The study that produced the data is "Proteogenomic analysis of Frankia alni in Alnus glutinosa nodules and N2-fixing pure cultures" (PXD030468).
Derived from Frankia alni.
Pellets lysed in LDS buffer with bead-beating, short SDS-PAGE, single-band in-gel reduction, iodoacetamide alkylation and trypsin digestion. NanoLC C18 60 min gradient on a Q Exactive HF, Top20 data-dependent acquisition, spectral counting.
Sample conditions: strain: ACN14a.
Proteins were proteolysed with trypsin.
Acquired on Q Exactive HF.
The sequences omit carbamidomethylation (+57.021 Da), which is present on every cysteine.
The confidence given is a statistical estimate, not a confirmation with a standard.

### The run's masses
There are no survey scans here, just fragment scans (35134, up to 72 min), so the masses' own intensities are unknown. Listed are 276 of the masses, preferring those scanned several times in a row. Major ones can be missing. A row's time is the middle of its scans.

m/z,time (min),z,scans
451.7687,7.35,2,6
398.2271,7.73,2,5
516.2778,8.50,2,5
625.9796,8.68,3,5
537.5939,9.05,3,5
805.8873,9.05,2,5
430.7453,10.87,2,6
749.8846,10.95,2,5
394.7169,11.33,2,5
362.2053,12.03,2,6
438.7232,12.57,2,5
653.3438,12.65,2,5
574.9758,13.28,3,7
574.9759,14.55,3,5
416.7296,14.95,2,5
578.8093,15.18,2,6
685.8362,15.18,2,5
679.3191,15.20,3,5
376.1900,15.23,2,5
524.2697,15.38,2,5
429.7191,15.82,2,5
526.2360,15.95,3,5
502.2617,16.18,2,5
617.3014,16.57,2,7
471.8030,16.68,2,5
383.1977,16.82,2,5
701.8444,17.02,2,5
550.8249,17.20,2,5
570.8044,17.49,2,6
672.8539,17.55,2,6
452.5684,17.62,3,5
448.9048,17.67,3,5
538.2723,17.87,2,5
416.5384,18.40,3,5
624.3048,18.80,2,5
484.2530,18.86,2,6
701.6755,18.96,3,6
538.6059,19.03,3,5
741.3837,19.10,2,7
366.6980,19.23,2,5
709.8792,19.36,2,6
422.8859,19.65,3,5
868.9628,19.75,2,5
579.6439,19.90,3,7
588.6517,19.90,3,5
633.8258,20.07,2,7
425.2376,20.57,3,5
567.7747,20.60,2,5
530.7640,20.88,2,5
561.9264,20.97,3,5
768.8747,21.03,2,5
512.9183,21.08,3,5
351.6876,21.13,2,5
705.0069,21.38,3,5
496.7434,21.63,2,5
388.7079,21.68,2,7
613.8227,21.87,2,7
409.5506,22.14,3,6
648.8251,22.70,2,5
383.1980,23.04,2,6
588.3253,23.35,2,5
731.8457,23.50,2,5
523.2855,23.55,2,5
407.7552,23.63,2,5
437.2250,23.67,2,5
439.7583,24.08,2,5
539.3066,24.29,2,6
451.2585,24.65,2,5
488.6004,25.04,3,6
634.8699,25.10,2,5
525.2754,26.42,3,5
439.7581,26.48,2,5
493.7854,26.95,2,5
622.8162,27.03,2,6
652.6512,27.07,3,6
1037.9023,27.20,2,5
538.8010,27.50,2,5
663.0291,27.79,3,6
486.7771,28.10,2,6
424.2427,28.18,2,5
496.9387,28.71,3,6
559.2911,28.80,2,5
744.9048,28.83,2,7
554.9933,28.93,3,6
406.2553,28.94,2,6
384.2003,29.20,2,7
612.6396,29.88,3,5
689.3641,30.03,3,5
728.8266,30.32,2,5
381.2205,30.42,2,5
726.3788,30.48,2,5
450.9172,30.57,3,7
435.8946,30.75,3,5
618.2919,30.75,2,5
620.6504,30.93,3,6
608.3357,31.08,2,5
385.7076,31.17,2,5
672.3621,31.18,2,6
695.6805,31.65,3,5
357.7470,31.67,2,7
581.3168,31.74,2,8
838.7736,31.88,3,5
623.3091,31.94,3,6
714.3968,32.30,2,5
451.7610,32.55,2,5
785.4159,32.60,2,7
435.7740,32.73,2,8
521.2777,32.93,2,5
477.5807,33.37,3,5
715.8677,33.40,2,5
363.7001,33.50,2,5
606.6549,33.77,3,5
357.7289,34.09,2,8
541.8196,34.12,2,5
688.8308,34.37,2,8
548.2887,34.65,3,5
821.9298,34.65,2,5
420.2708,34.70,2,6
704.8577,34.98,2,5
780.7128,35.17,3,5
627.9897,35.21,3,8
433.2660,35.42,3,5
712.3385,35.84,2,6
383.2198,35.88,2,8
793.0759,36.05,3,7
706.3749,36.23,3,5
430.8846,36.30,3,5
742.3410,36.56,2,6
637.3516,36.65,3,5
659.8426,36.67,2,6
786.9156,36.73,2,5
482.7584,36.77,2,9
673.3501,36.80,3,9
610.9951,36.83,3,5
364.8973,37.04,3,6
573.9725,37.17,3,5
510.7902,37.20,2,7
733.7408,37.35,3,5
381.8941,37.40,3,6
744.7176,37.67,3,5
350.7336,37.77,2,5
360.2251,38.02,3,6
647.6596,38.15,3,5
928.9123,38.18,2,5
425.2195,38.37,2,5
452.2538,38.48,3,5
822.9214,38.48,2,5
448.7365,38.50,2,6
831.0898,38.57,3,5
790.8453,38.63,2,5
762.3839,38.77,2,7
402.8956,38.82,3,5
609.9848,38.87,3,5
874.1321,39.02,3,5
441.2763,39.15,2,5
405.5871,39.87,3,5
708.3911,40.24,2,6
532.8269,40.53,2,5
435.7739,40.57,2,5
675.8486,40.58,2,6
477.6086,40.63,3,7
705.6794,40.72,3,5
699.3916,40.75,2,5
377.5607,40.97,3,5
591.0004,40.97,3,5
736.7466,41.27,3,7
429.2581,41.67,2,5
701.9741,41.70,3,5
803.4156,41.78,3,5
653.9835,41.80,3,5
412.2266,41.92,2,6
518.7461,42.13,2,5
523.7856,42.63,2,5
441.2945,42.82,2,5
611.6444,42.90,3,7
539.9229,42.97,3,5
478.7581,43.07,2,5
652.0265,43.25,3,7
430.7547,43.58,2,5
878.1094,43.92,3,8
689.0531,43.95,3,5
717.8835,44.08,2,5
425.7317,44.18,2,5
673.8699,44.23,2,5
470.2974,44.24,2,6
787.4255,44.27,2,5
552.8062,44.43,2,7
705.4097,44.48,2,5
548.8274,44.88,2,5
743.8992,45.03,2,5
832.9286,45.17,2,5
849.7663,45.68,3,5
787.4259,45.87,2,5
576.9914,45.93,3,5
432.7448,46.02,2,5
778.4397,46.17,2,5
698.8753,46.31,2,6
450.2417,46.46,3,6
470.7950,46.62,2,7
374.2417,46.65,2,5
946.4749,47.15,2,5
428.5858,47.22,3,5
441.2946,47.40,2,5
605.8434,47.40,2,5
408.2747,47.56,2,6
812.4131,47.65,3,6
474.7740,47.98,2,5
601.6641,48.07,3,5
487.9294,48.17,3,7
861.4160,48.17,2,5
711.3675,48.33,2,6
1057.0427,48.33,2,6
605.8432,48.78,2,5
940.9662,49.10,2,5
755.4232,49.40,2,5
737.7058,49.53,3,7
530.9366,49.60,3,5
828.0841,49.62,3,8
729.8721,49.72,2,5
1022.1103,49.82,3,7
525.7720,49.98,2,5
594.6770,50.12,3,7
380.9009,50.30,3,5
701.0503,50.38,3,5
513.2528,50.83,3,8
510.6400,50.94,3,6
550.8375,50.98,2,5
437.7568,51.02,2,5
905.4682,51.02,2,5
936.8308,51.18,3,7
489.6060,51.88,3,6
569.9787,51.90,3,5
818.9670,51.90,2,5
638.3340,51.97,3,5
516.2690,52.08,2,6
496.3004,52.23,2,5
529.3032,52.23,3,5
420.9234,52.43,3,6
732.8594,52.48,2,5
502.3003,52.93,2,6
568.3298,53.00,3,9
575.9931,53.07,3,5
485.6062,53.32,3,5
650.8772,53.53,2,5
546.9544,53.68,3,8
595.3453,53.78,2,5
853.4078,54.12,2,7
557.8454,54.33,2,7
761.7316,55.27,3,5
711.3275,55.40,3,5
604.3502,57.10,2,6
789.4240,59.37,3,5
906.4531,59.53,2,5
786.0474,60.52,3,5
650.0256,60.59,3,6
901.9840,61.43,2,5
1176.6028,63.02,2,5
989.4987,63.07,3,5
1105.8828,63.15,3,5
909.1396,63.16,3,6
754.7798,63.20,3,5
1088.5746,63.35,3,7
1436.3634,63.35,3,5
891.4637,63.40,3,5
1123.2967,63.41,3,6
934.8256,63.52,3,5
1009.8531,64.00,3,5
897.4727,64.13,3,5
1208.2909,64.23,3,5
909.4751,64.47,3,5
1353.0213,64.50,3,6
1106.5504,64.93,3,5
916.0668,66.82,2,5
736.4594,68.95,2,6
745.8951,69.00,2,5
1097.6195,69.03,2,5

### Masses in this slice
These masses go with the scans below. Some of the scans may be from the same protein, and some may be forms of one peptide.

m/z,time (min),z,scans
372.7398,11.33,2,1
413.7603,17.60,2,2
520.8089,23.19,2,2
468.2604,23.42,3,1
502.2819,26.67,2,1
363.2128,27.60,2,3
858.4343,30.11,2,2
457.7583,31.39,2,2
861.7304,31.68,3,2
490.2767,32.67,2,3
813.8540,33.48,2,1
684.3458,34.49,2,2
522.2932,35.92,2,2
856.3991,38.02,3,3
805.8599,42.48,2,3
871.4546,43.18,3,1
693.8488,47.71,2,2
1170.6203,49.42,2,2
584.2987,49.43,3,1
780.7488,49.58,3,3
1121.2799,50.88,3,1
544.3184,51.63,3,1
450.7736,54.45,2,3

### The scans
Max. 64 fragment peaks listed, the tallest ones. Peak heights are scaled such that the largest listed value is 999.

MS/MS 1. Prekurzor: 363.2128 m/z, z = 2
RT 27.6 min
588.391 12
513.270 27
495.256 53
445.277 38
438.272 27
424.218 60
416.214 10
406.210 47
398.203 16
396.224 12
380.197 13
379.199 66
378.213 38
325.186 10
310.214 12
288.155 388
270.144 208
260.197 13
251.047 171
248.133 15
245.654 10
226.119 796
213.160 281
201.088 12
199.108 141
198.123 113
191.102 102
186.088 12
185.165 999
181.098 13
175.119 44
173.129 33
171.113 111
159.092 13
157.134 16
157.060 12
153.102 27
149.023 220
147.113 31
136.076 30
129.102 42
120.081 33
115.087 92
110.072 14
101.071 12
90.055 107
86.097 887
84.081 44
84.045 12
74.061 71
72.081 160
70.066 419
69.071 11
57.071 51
Fragment ions: 90.06 y1, 191.10 y2, 288.16 y3, 416.21 y4, 513.27 y5, 213.16 b2, 310.21 b3, 438.27 b4, 270.14 y3-18, 398.20 y4-18, 495.26 y5-18, 185.17 a2, 171.11 internal PT-28, 181.10 internal PT-18, 198.12 internal PQ-28, 199.11 internal PT, 226.12 internal PQ, 325.19 internal VPQ, 424.22 internal PQPT, 70.07 imm. P, 72.08 imm. V, 74.06 imm. T, 84.05 imm. Q-17, 86.10 imm. L/I, 101.07 imm. Q
Top hit: IVPQPTA [98%]
Source protein: Anti-oxydant protein, AhpC/TSA family (FRAAL0302, Q0RTW8)

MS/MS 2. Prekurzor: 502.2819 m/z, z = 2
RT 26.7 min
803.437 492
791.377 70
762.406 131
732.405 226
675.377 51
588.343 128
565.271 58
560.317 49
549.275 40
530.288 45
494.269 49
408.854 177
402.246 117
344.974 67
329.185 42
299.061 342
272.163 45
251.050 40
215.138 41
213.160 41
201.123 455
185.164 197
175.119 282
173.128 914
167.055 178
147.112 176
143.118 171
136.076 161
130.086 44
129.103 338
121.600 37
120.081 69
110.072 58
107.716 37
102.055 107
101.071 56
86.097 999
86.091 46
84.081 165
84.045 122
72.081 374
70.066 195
Fragment ions: 175.12 y1, 402.25 y4, 588.34 y6, 675.38 y7, 732.41 y8, 803.44 y9, 201.12 b2, 272.16 b3, 329.19 b4, 173.13 a2, 72.08 imm. V, 86.10 imm. L/I
Top hit: SLAGSSVGGIR [80%]; or none of these [20%]
Source protein: alcohol dehydrogenase (NADP(+)) (adhA, Q0RJ18), if the peptide is right

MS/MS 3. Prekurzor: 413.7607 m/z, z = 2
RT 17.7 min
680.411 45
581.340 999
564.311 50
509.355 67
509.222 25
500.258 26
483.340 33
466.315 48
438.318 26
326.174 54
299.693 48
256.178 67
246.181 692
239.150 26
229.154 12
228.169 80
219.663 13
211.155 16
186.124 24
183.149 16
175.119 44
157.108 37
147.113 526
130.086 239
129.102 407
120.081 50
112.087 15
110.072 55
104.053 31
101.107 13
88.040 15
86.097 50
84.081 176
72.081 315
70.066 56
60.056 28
Fragment ions: 147.11 y1, 246.18 y2, 256.18 b2, 466.32 b4, 581.34 b5, 680.41 b6, 129.10 y1-18, 130.09 y1-17, 228.17 y2-18, 229.15 y2-17, 239.15 b2-17, 564.31 b5-17, 438.32 a4, 326.17 internal PLD, 70.07 imm. P, 72.08 imm. V, 84.08 imm. K-17, 86.10 imm. L/I, 88.04 imm. D, 101.11 imm. K, 112.09 imm. R-17
Top hit: RVPLDVK [95%]
Source protein: Co-chaperonin GroES (groS, Q0RRM0)

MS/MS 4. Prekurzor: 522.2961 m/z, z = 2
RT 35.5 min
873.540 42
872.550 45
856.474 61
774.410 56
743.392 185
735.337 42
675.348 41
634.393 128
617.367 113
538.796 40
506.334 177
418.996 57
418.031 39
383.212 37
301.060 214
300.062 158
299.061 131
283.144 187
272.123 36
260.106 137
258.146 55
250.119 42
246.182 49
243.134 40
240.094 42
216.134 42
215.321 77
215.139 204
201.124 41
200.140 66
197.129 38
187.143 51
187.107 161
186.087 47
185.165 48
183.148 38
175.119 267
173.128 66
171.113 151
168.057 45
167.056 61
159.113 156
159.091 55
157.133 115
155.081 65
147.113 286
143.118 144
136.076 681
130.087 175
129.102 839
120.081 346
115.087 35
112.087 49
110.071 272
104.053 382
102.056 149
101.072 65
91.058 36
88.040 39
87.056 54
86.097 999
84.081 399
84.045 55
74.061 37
Fragment ions: -
Top hit: none found

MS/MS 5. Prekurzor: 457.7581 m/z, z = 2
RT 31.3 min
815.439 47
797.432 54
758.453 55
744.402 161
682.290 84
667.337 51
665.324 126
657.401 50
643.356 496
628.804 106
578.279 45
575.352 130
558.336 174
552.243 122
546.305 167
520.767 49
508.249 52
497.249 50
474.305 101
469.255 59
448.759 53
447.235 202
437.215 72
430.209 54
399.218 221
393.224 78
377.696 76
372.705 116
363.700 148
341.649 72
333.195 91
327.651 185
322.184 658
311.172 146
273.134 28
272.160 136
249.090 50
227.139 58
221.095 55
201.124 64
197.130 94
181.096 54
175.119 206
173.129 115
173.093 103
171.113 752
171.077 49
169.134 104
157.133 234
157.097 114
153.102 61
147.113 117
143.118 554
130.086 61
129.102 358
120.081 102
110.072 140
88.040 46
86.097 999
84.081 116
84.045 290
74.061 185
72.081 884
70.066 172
Fragment ions: 147.11 y1, 333.20 y2, 447.24 y3, 546.31 y4, 643.36 y5, 322.18 y5^2, 744.40 y6, 372.71 y6^2, 815.44 y7, 171.11 b2, 272.16 b3, 129.10 y1-18, 130.09 y1-17, 430.21 y3-17, 363.70 y6-18^2, 797.43 y7-18, 399.22 y7-18^2, 153.10 b2-18, 143.12 a2, 169.13 internal PV-28, 173.09 internal AT, 197.13 internal PV, 311.17 internal PVN, 497.25 internal PVNW, 70.07 imm. P, 72.08 imm. V, 74.06 imm. T, 84.08 imm. K-17
Top hit: VATPVNWK [99%]
Source protein: Anti-oxydant protein, AhpC/TSA family (FRAAL0302, Q0RTW8)

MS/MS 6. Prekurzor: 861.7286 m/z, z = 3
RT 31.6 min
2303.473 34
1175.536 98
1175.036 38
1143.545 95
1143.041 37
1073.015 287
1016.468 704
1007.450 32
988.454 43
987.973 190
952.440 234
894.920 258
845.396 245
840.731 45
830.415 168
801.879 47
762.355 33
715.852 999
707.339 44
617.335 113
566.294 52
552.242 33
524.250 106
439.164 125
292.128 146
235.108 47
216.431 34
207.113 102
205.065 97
Fragment ions: 617.34 y5, 566.29 y10^2, 715.85 y13^2, 801.88 y15^2, 845.40 y16^2, 894.92 y17^2, 952.44 y18^2, 987.97 y19^2, 1016.47 y20^2, 1073.02 y21^2, 1175.04 y23^2, 235.11 b2, 292.13 b3, 439.16 b4, 552.24 b5, 707.34 y13-17^2, 1007.45 y20-18^2, 1143.04 y23-64^2, 207.11 a2, 524.25 a5, 205.07 internal GM(ox), 1143.55 y23-64^2+i, 1175.54 y23^2+i
Top hit: AYGM(ox)LGADVSGDPSDRTAADNQTVR [99%]
Source protein: Anti-oxydant protein, AhpC/TSA family (FRAAL0302, Q0RTW8)

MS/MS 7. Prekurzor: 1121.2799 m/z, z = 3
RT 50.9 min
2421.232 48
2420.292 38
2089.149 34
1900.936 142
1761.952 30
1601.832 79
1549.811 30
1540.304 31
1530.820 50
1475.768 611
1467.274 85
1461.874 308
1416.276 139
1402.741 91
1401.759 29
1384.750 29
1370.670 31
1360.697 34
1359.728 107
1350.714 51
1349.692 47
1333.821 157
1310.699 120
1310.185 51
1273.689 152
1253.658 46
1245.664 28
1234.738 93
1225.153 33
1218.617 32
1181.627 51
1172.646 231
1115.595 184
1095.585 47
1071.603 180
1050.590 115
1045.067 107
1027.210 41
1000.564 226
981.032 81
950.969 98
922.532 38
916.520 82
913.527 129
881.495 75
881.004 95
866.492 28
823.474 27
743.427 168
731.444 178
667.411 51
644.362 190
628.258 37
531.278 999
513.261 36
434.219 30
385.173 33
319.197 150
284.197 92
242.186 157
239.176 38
Fragment ions: 319.20 y3, 434.22 y4, 531.28 y5, 644.36 y6, 743.43 y7, 913.53 y9, 1000.56 y10, 1071.60 y11, 1172.65 y12, 1273.69 y13, 1401.76 y14, 1530.82 y15, 1601.83 y16, 1900.94 y19, 950.97 y19^2, 1475.77 y28^2, 284.20 b3, 866.49 b8, 1234.74 b11, 1333.82 b12, 667.41 b12^2, 1461.87 b13, 731.44 b13^2, 823.47 b15^2, 881.00 b16^2, 916.52 b17^2, 981.03 b18^2, 2089.15 b19, 1045.07 b19^2, 1095.59 b20^2, 1181.63 b22^2, 1225.15 b23^2, 1253.66 b24^2, 1310.19 b25^2, 1359.73 b26^2, 1416.28 b27^2, 513.26 y5-18, 1384.75 y14-17, 1467.27 y28-17^2, 1350.71 b26-18^2, 1115.60 prec-17^3, 242.19 internal IK, 385.17 internal PDTA, 628.26 internal PSDAEQ
Top hit: VAIKPLEDRIVVQPSDAEQTTASGIVIPDTAK [99%]
Source protein: Co-chaperonin GroES (groS, Q0RRM0)

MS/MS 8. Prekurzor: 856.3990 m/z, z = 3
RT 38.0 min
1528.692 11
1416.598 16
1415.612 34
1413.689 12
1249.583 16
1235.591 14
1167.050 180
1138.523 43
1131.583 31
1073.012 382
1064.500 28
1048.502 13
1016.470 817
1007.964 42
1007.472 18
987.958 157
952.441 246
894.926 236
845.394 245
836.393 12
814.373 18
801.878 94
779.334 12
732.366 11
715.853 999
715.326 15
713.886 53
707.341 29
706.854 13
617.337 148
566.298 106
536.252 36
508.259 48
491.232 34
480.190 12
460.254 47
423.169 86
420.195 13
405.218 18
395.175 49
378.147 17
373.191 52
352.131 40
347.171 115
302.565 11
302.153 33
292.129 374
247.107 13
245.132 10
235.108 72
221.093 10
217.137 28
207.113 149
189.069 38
Against scan 6, this peptide measures about 15.99 Da lighter. Recurring here: scan 6's y13^2, y15^2, y16^2, y17^2, y18^2, y19^2, y20^2 and y21^2. Shifted by that mass, divided by the ion's charge: that scan's b4 to 423.17, b5 to 536.25, y23^2 to 1167.05.
Fragment ions: 617.34 y5, 732.37 y6, 1131.58 y10, 566.30 y10^2, 715.85 y13^2, 801.88 y15^2, 845.39 y16^2, 894.93 y17^2, 952.44 y18^2, 987.96 y19^2, 1016.47 y20^2, 1073.01 y21^2, 1138.52 y22^2, 1167.05 y23^2, 235.11 b2, 292.13 b3, 423.17 b4, 536.25 b5, 779.33 b8, 706.85 y13-18^2, 707.34 y13-17^2, 1528.69 y14-17, 836.39 y16-18^2, 1007.47 y20-18^2, 1007.96 y20-17^2, 1064.50 y21-17^2, 207.11 a2, 395.18 a4, 508.26 a5, 189.07 internal GM, 217.14 internal ML-28, 221.09 internal YG, 245.13 internal ML, 302.15 internal GML, 352.13 internal YGM, 373.19 internal MLGA
Top hit: AYGMLGADVSGDPSDRTAADNQTVR [99%]
Source protein: Anti-oxydant protein, AhpC/TSA family (FRAAL0302, Q0RTW8)

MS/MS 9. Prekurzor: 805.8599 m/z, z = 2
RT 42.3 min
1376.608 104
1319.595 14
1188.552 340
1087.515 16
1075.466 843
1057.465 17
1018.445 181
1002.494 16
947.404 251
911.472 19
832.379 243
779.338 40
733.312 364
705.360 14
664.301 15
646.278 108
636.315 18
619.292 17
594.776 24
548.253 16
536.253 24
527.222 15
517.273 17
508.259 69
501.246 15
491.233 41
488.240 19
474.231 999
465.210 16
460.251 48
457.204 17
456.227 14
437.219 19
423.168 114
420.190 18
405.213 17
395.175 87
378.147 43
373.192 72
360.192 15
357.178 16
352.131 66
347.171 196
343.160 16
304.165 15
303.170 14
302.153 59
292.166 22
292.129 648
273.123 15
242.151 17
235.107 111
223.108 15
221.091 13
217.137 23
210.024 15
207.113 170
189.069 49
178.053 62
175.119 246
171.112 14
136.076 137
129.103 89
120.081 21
Relative to scan 8, this peptide measures about 956.47 Da lighter. The peaks in common include scan 8's b2, b3, b4, b5 and b8. Shifted by that mass, divided by the ion's charge: scan 8's y10 to 175.12 (y1 here), y21^2 to 594.78 (y12^2 here).
Fragment ions: 175.12 y1, 474.23 y4, 646.28 y6, 733.31 y7, 832.38 y8, 947.40 y9, 1018.45 y10, 1075.47 y11, 1188.55 y12, 594.78 y12^2, 1319.60 y13, 1376.61 y14, 235.11 b2, 292.13 b3, 423.17 b4, 536.25 b5, 779.34 b8, 273.12 y2-17, 457.20 y4-17, 1057.47 y11-18, 207.11 a2, 395.18 a4, 508.26 a5, 171.11 internal LG, 189.07 internal GM, 221.09 internal YG, 242.15 internal LGA, 302.15 internal GML, 343.16 internal GADV, 352.13 internal YGM, 357.18 internal LGAD, 373.19 internal MLGA, 136.08 imm. Y
Top hit: AYGMLGADVSGDPSDR [99%]
Source protein: Anti-oxydant protein, AhpC/TSA family (FRAAL0302, Q0RTW8)

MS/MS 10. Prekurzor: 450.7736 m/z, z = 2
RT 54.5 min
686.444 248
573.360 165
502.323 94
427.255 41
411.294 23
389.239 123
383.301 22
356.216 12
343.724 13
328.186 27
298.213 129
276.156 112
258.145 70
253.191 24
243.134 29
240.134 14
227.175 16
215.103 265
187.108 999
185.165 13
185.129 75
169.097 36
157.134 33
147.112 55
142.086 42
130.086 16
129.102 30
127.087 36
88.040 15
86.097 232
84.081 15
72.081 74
Fragment ions: 147.11 y1, 276.16 y2, 389.24 y3, 502.32 y4, 573.36 y5, 686.44 y6, 343.72 y6^2, 215.10 b2, 328.19 b3, 129.10 y1-18, 130.09 y1-17, 258.15 y2-18, 88.04 a1, 187.11 a2, 157.13 internal LA-28, 185.13 internal LA, 227.18 internal II, 243.13 internal IE, 298.21 internal LAI, 356.22 internal IIE, 411.29 internal LAII, 427.26 internal AIIE, 72.08 imm. V, 84.08 imm. K-17, 86.10 imm. L/I
Top hit: DVLAIIEK [99%]
Source protein: Co-chaperonin GroES (groS, Q0RRM0)

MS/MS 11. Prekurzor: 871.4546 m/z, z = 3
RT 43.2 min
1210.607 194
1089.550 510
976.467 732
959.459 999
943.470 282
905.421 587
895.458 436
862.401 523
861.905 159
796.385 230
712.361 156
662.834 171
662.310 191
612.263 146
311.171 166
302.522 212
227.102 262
Fragment ions: 662.31 y6, 905.42 y9, 976.47 y10, 1089.55 y11, 1210.61 b11, 662.83 b12^2, 712.36 b13^2, 311.17 internal PVN
Top hit: VATPVNWKQGENVVIAGSVSNDQAK selected as M+1 [90%]
Source protein: Anti-oxydant protein, AhpC/TSA family (FRAAL0302, Q0RTW8)

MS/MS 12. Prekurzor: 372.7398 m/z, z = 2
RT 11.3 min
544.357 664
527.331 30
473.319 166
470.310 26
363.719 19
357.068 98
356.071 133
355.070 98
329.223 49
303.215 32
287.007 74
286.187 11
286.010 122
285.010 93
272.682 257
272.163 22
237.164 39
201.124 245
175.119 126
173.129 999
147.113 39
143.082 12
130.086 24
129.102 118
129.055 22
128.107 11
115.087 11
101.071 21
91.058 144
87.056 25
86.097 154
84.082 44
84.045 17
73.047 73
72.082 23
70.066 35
Fragment ions: -
Top hit: not identified

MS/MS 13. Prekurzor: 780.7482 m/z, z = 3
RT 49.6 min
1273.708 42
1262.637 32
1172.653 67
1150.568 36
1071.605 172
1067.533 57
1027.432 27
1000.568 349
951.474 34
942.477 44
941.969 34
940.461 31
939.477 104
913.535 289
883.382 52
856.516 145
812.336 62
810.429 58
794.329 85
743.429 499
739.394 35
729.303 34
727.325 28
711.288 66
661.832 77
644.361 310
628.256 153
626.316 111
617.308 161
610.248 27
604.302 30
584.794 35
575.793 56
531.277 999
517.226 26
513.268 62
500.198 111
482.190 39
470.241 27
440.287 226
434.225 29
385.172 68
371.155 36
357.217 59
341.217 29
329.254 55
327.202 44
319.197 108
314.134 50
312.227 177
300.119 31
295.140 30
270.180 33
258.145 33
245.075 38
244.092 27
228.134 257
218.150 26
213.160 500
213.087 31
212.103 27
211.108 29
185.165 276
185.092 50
Against scan 7, this peptide measures about 1021.60 Da lighter. Recurring here: that scan's y5, y6, y7, y9, y10, y11, y12 and y13. Shifted by that mass: that scan's b12 to 312.23 (b3 here), b13 to 440.29 (b4 here), b19 to 1067.53 (b10 here).
Fragment ions: 218.15 y2, 319.20 y3, 434.23 y4, 531.28 y5, 644.36 y6, 743.43 y7, 856.52 y8, 913.54 y9, 1000.57 y10, 1071.61 y11, 1172.65 y12, 1273.71 y13, 213.16 b2, 312.23 b3, 440.29 b4, 739.39 b7, 810.43 b8, 939.48 b9, 1067.53 b10, 513.27 y5-18, 941.97 y19-18^2, 1150.57 b11-18, 185.17 a2, 185.09 internal PS, 213.09 internal PD, 228.13 internal VQ, 258.15 internal SGI, 270.18 internal GIV, 300.12 internal PSD, 314.13 internal PDT, 327.20 internal VVQ, 371.16 internal PSDA, 385.17 internal PDTA, 500.20 internal PSDAE, 628.26 internal PSDAEQ, 942.48 y19-18^2+i
Top hit: IVVQPSDAEQTTASGIVIPDTAK [99%]
Source protein: Co-chaperonin GroES (groS, Q0RRM0)

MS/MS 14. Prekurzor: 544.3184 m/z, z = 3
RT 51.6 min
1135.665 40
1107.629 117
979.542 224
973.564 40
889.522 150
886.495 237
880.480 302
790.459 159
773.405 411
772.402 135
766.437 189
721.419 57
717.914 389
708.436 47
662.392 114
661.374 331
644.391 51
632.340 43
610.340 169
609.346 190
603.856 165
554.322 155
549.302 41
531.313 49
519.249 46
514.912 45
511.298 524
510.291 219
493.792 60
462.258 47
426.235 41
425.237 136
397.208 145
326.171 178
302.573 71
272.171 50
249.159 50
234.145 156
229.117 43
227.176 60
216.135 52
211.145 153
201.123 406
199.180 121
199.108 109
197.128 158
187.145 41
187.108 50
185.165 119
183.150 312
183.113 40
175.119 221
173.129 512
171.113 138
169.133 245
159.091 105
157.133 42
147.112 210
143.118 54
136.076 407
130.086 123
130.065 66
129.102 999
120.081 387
Fragment ions: 147.11 y1, 234.15 y2, 397.21 y3, 199.11 y3^2, 510.29 y4, 708.44 y6, 880.48 y8, 979.54 y9, 1107.63 y10, 554.32 y10^2, 603.86 y11^2, 661.37 y12^2, 717.91 y13^2, 766.44 y14^2, 511.30 y14^3, 197.13 b2, 425.24 b4, 462.26 b9^2, 129.10 y1-18, 130.09 y1-17, 216.14 y2-18, 169.13 a2, 326.17 internal PLD, 136.08 imm. Y
Top hit: VPLDVKVGDVVLYSK [99%]
Source protein: Co-chaperonin GroES (groS, Q0RRM0)

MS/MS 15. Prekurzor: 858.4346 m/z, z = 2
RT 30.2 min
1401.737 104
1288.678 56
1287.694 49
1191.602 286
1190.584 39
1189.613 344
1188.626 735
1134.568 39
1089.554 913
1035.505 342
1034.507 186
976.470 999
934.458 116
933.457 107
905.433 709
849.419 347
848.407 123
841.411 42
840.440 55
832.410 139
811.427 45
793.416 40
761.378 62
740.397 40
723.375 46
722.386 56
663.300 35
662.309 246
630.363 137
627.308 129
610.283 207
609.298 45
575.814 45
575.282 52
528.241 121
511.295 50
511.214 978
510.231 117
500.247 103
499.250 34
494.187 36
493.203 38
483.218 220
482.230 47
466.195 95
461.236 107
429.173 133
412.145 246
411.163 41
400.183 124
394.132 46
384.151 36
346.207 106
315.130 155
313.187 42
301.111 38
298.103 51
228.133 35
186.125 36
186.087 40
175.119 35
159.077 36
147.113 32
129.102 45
Fragment ions: 147.11 y1, 346.21 y3, 461.24 y4, 575.28 y5, 662.31 y6, 761.38 y7, 848.41 y8, 905.43 y9, 976.47 y10, 1089.55 y11, 1188.63 y12, 1287.69 y13, 1401.74 y14, 186.09 b2, 315.13 b3, 429.17 b4, 528.24 b5, 627.31 b6, 740.40 b7, 811.43 b8, 129.10 y1-18, 298.10 b3-17, 411.16 b4-18, 412.15 b4-17, 510.23 b5-18, 511.21 b5-17, 609.30 b6-18, 610.28 b6-17, 722.39 b7-18, 723.38 b7-17, 793.42 b8-18, 500.25 a5, 849.42 prec-18^2, 313.19 internal NVV, 400.18 internal GENV
Top hit: QGENVVIAGSVSNDQAK [99%]
Source protein: Anti-oxydant protein, AhpC/TSA family (FRAAL0302, Q0RTW8)

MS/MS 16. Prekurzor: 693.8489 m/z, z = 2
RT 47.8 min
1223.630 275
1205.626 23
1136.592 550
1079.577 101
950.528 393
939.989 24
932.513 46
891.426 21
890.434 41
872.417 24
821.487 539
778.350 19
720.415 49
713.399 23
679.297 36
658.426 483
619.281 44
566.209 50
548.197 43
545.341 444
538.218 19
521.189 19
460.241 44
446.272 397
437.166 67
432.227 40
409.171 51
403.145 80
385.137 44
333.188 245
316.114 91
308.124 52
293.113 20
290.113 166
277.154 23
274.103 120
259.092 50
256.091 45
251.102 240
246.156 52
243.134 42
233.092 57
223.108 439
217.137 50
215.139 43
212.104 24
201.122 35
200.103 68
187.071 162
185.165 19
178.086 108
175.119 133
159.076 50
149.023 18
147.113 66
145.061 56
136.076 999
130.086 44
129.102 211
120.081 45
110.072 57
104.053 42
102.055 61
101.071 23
Fragment ions: 175.12 y1, 246.16 y2, 333.19 y3, 446.27 y4, 545.34 y5, 658.43 y6, 821.49 y7, 950.53 y8, 1079.58 y9, 1136.59 y10, 1223.63 y11, 251.10 b2, 308.12 b3, 437.17 b4, 566.21 b5, 932.51 y8-18, 1205.63 y11-18, 233.09 b2-18, 290.11 b3-18, 548.20 b5-18, 223.11 a2, 409.17 a4, 538.22 a5, 145.06 internal SG, 159.08 internal SA, 187.07 internal GE, 201.12 internal LS, 256.09 internal SGE-18, 259.09 internal EE, 274.10 internal SGE, 277.15 internal YL, 293.11 internal EY, 316.11 internal GEE, 403.15 internal SGEE, 102.06 imm. E, 136.08 imm. Y
Top hit: YSGEEYLVLSAR [99%]
Source protein: Co-chaperonin GroES (groS, Q0RRM0)

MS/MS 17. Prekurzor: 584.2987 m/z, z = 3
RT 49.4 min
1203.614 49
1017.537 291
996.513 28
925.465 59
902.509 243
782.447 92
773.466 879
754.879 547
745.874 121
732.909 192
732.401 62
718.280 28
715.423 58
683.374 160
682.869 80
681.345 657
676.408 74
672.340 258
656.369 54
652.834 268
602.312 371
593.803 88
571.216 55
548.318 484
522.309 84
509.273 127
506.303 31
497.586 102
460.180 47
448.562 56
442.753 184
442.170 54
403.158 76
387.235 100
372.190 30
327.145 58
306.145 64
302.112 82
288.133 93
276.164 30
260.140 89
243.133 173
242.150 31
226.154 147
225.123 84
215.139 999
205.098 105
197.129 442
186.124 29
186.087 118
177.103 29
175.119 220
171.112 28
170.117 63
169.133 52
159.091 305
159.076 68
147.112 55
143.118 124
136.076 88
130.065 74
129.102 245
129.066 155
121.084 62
Fragment ions: 175.12 y1, 548.32 y4, 676.41 y5, 773.47 y6, 387.24 y6^2, 902.51 y7, 1017.54 y8, 509.27 y8^2, 1203.61 y9, 602.31 y9^2, 652.83 y10^2, 681.35 y11^2, 754.88 y12^2, 243.13 b2, 442.75 y7-18^2, 593.80 y9-17^2, 672.34 y11-18^2, 745.87 y12-18^2, 225.12 b2-18, 372.19 b3-18, 215.14 a2, 159.08 internal GT, 177.10 internal FG-28, 205.10 internal FG, 226.15 internal PK, 260.14 internal TW-28, 288.13 internal TW, 302.11 internal WD, 306.15 internal FGT, 403.16 internal TWD, 460.18 internal GTWD, 136.08 imm. Y, 159.09 imm. W
Top hit: EIFGTWDEPKPYIR [99%]
Source protein: Anti-oxydant protein, AhpC/TSA family (FRAAL0302, Q0RTW8)

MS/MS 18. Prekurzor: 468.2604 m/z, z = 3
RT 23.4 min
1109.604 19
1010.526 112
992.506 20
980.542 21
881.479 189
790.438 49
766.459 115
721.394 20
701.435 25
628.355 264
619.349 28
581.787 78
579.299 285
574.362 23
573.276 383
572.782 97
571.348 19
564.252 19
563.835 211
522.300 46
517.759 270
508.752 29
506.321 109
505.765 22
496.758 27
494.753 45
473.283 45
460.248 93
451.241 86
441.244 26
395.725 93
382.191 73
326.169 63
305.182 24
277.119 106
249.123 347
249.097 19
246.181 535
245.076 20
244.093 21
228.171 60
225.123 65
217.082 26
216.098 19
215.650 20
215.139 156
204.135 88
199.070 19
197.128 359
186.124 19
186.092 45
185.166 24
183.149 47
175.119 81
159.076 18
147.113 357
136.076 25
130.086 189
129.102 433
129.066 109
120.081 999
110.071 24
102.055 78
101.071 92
Fragment ions: 147.11 y1, 246.18 y2, 571.35 y5, 506.32 y9^2, 563.84 y10^2, 628.36 y11^2, 277.12 b2, 579.30 b10^2, 129.10 y1-18, 130.09 y1-17, 228.17 y2-18, 619.35 y11-18^2, 249.12 a2, 186.12 internal GK, 197.13 internal VP, 217.08 internal ED-28, 245.08 internal ED, 326.17 internal PLD, 102.06 imm. E, 120.08 imm. F
Top hit: FEDGKRVPLDVK [99%]
Source protein: Co-chaperonin GroES (groS, Q0RRM0)

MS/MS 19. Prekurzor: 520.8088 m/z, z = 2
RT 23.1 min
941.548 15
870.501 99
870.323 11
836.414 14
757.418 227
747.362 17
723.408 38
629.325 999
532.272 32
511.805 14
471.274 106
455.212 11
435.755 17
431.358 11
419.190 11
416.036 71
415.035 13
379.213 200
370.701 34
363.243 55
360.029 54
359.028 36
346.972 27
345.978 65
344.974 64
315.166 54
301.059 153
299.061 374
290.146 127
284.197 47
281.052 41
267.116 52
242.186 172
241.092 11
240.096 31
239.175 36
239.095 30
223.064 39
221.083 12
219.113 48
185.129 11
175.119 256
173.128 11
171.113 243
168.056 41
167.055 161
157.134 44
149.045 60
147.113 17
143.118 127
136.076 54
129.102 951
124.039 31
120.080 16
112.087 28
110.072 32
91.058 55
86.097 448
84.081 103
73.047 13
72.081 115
Fragment ions: 175.12 y1, 290.15 y2, 419.19 y3, 532.27 y4, 629.33 y5, 315.17 y5^2, 757.42 y6, 379.21 y6^2, 870.50 y7, 435.76 y7^2, 941.55 y8, 471.27 y8^2, 171.11 b2, 284.20 b3, 370.70 y6-17^2, 143.12 a2, 511.81 prec-18^2, 157.13 internal AI-28, 185.13 internal AI, 242.19 internal IK, 455.21 internal PLED, 72.08 imm. V, 84.08 imm. K-17, 86.10 imm. L/I, 112.09 imm. R-17
Top hit: VAIKPLEDR [99%]
Source protein: Co-chaperonin GroES (groS, Q0RRM0)

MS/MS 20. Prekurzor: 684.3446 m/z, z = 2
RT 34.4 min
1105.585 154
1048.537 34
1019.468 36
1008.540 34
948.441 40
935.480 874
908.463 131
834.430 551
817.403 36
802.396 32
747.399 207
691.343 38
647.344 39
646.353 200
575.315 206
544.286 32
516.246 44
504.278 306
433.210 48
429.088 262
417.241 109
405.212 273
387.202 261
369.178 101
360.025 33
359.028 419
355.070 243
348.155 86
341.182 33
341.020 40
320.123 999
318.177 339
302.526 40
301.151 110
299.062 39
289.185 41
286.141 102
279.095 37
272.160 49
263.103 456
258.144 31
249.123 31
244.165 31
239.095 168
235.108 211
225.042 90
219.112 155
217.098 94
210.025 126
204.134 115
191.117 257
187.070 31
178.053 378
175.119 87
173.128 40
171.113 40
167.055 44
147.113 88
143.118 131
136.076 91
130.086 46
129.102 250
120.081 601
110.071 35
Fragment ions: -
Top hit: not identified

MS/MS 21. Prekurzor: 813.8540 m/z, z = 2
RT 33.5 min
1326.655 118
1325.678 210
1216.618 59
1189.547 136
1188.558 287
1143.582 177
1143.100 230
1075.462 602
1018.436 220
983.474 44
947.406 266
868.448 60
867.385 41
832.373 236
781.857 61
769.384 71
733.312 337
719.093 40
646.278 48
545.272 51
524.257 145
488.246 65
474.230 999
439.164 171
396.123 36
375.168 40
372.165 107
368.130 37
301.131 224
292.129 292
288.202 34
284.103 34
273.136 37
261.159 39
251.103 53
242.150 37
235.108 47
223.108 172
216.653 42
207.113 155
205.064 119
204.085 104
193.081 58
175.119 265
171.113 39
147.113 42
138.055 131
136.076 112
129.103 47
Compared with scan 9, the neutral mass is about 15.99 Da heavier. Shared peaks include that scan's y4, y6, y7, y8, y9, y10, y11 and y12. Shifted by that mass: scan 9's b4 to 439.16.
Fragment ions: 175.12 y1, 474.23 y4, 646.28 y6, 733.31 y7, 832.37 y8, 947.41 y9, 1018.44 y10, 1075.46 y11, 1188.56 y12, 235.11 b2, 292.13 b3, 439.16 b4, 375.17 b4-64, 488.25 b5-64, 545.27 b6-64, 207.11 a2, 781.86 prec-64^2, 171.11 internal LG, 205.06 internal GM(ox), 242.15 internal LGA, 368.13 internal YGM(ox), 136.08 imm. Y
Top hit: AYGM(ox)LGADVSGDPSDR [99%]
Source protein: Anti-oxydant protein, AhpC/TSA family (FRAAL0302, Q0RTW8)

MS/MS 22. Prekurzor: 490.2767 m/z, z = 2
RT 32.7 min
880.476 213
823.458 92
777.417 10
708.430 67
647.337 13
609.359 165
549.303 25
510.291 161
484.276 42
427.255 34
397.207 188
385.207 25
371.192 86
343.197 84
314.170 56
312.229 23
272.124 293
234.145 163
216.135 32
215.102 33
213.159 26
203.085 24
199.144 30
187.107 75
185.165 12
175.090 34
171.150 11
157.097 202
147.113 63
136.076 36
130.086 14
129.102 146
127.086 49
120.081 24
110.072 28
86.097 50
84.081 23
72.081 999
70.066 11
Compared with scan 14, the neutral mass is about 651.39 Da lighter. Shared peaks include scan 14's y1, y2, y3, y4, y6 and y8.
Fragment ions: 147.11 y1, 234.15 y2, 397.21 y3, 510.29 y4, 609.36 y5, 708.43 y6, 823.46 y7, 880.48 y8, 157.10 b2, 272.12 b3, 371.19 b4, 130.09 y1-17, 216.14 y2-18, 129.10 a2, 343.20 a4, 171.15 internal VV-28, 185.17 internal VL-28, 187.11 internal DV-28, 199.14 internal VV, 213.16 internal VL, 215.10 internal DV, 312.23 internal VVL, 314.17 internal DVV, 427.26 internal DVVL, 72.08 imm. V, 84.08 imm. K-17, 86.10 imm. L/I, 136.08 imm. Y
Top hit: VGDVVLYSK [99%]
Source protein: Co-chaperonin GroES (groS, Q0RRM0)

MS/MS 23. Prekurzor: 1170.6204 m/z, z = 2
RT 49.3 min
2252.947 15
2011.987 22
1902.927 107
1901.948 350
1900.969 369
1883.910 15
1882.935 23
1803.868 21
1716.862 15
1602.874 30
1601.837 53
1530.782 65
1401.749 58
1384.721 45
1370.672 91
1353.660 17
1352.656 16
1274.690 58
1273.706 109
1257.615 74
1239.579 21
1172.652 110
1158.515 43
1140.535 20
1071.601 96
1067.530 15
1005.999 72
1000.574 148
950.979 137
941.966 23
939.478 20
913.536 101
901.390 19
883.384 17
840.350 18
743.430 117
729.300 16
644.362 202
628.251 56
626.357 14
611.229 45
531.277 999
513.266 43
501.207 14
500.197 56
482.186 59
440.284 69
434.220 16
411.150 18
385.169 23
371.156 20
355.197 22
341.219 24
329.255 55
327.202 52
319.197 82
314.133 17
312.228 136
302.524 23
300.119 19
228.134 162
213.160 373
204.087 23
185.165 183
Same neutral mass as scan 13, in a different charge state and at about the same time. Recurring here: that scan's y5, y6, y7, y9, y10, y11, y12 and y13.
Fragment ions: 319.20 y3, 434.22 y4, 531.28 y5, 644.36 y6, 743.43 y7, 913.54 y9, 1000.57 y10, 1071.60 y11, 1172.65 y12, 1273.71 y13, 1401.75 y14, 1530.78 y15, 1601.84 y16, 1716.86 y17, 1900.97 y19, 950.98 y19^2, 213.16 b2, 312.23 b3, 440.28 b4, 939.48 b9, 1067.53 b10, 513.27 y5-18, 626.36 y6-18, 1384.72 y14-17, 1882.94 y19-18, 1883.91 y19-17, 941.97 y19-18^2, 2011.99 y20-17, 1006.00 y20-18^2, 185.17 a2, 228.13 internal VQ, 300.12 internal PSD, 314.13 internal PDT, 327.20 internal VVQ, 371.16 internal PSDA, 385.17 internal PDTA, 500.20 internal PSDAE
Top hit: IVVQPSDAEQTTASGIVIPDTAK [99%]
Source protein: Co-chaperonin GroES (groS, Q0RRM0)

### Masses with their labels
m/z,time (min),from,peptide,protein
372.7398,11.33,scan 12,not assigned,-
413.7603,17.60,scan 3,RVPLDVK,groS
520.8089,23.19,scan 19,VAIKPLEDR,groS
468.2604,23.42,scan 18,FEDGKRVPLDVK,groS
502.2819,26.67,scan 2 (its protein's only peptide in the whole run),SLAGSSVGGIR (uncertain),"adhA, if the peptide is right (rests on one peptide)"
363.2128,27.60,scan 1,IVPQPTA,"Anti-oxydant protein, AhpC/TSA family (Q0RTW8)"
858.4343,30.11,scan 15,QGENVVIAGSVSNDQAK,"Anti-oxydant protein, AhpC/TSA family (Q0RTW8)"
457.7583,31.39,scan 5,VATPVNWK,"Anti-oxydant protein, AhpC/TSA family (Q0RTW8)"
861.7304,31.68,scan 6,AYGM(ox)LGADVSGDPSDRTAADNQTVR,"Anti-oxydant protein, AhpC/TSA family (Q0RTW8)"
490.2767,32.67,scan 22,VGDVVLYSK,groS
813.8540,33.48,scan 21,AYGM(ox)LGADVSGDPSDR,"Anti-oxydant protein, AhpC/TSA family (Q0RTW8)"
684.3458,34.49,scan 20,not assigned,-
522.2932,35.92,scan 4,not assigned,-
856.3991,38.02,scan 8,AYGMLGADVSGDPSDRTAADNQTVR,"Anti-oxydant protein, AhpC/TSA family (Q0RTW8)"
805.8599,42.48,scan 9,AYGMLGADVSGDPSDR,"Anti-oxydant protein, AhpC/TSA family (Q0RTW8)"
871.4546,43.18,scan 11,VATPVNWKQGENVVIAGSVSNDQAK selected as M+1,"Anti-oxydant protein, AhpC/TSA family (Q0RTW8)"
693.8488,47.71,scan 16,YSGEEYLVLSAR,groS
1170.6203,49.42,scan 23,IVVQPSDAEQTTASGIVIPDTAK,groS
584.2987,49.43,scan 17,EIFGTWDEPKPYIR,"Anti-oxydant protein, AhpC/TSA family (Q0RTW8)"
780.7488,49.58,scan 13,IVVQPSDAEQTTASGIVIPDTAK,groS
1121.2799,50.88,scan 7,VAIKPLEDRIVVQPSDAEQTTASGIVIPDTAK,groS
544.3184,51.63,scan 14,VPLDVKVGDVVLYSK,groS
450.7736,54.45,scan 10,DVLAIIEK,groS

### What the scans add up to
- Scans 1, 5, 6, 8, 9, 11, 15, 17 and 21: 7 peptides of Anti-oxydant protein, AhpC/TSA family (FRAAL0302, Q0RTW8). These scans cover residues 107-131 and 174-219 of its 219 residues.
- Scans 3, 7, 10, 13, 14, 16, 18, 19, 22 and 23: 9 peptides of Co-chaperonin GroES (groS, Q0RRM0). These scans cover residues 7-38, 54-74 and 82-101 of its 101 residues.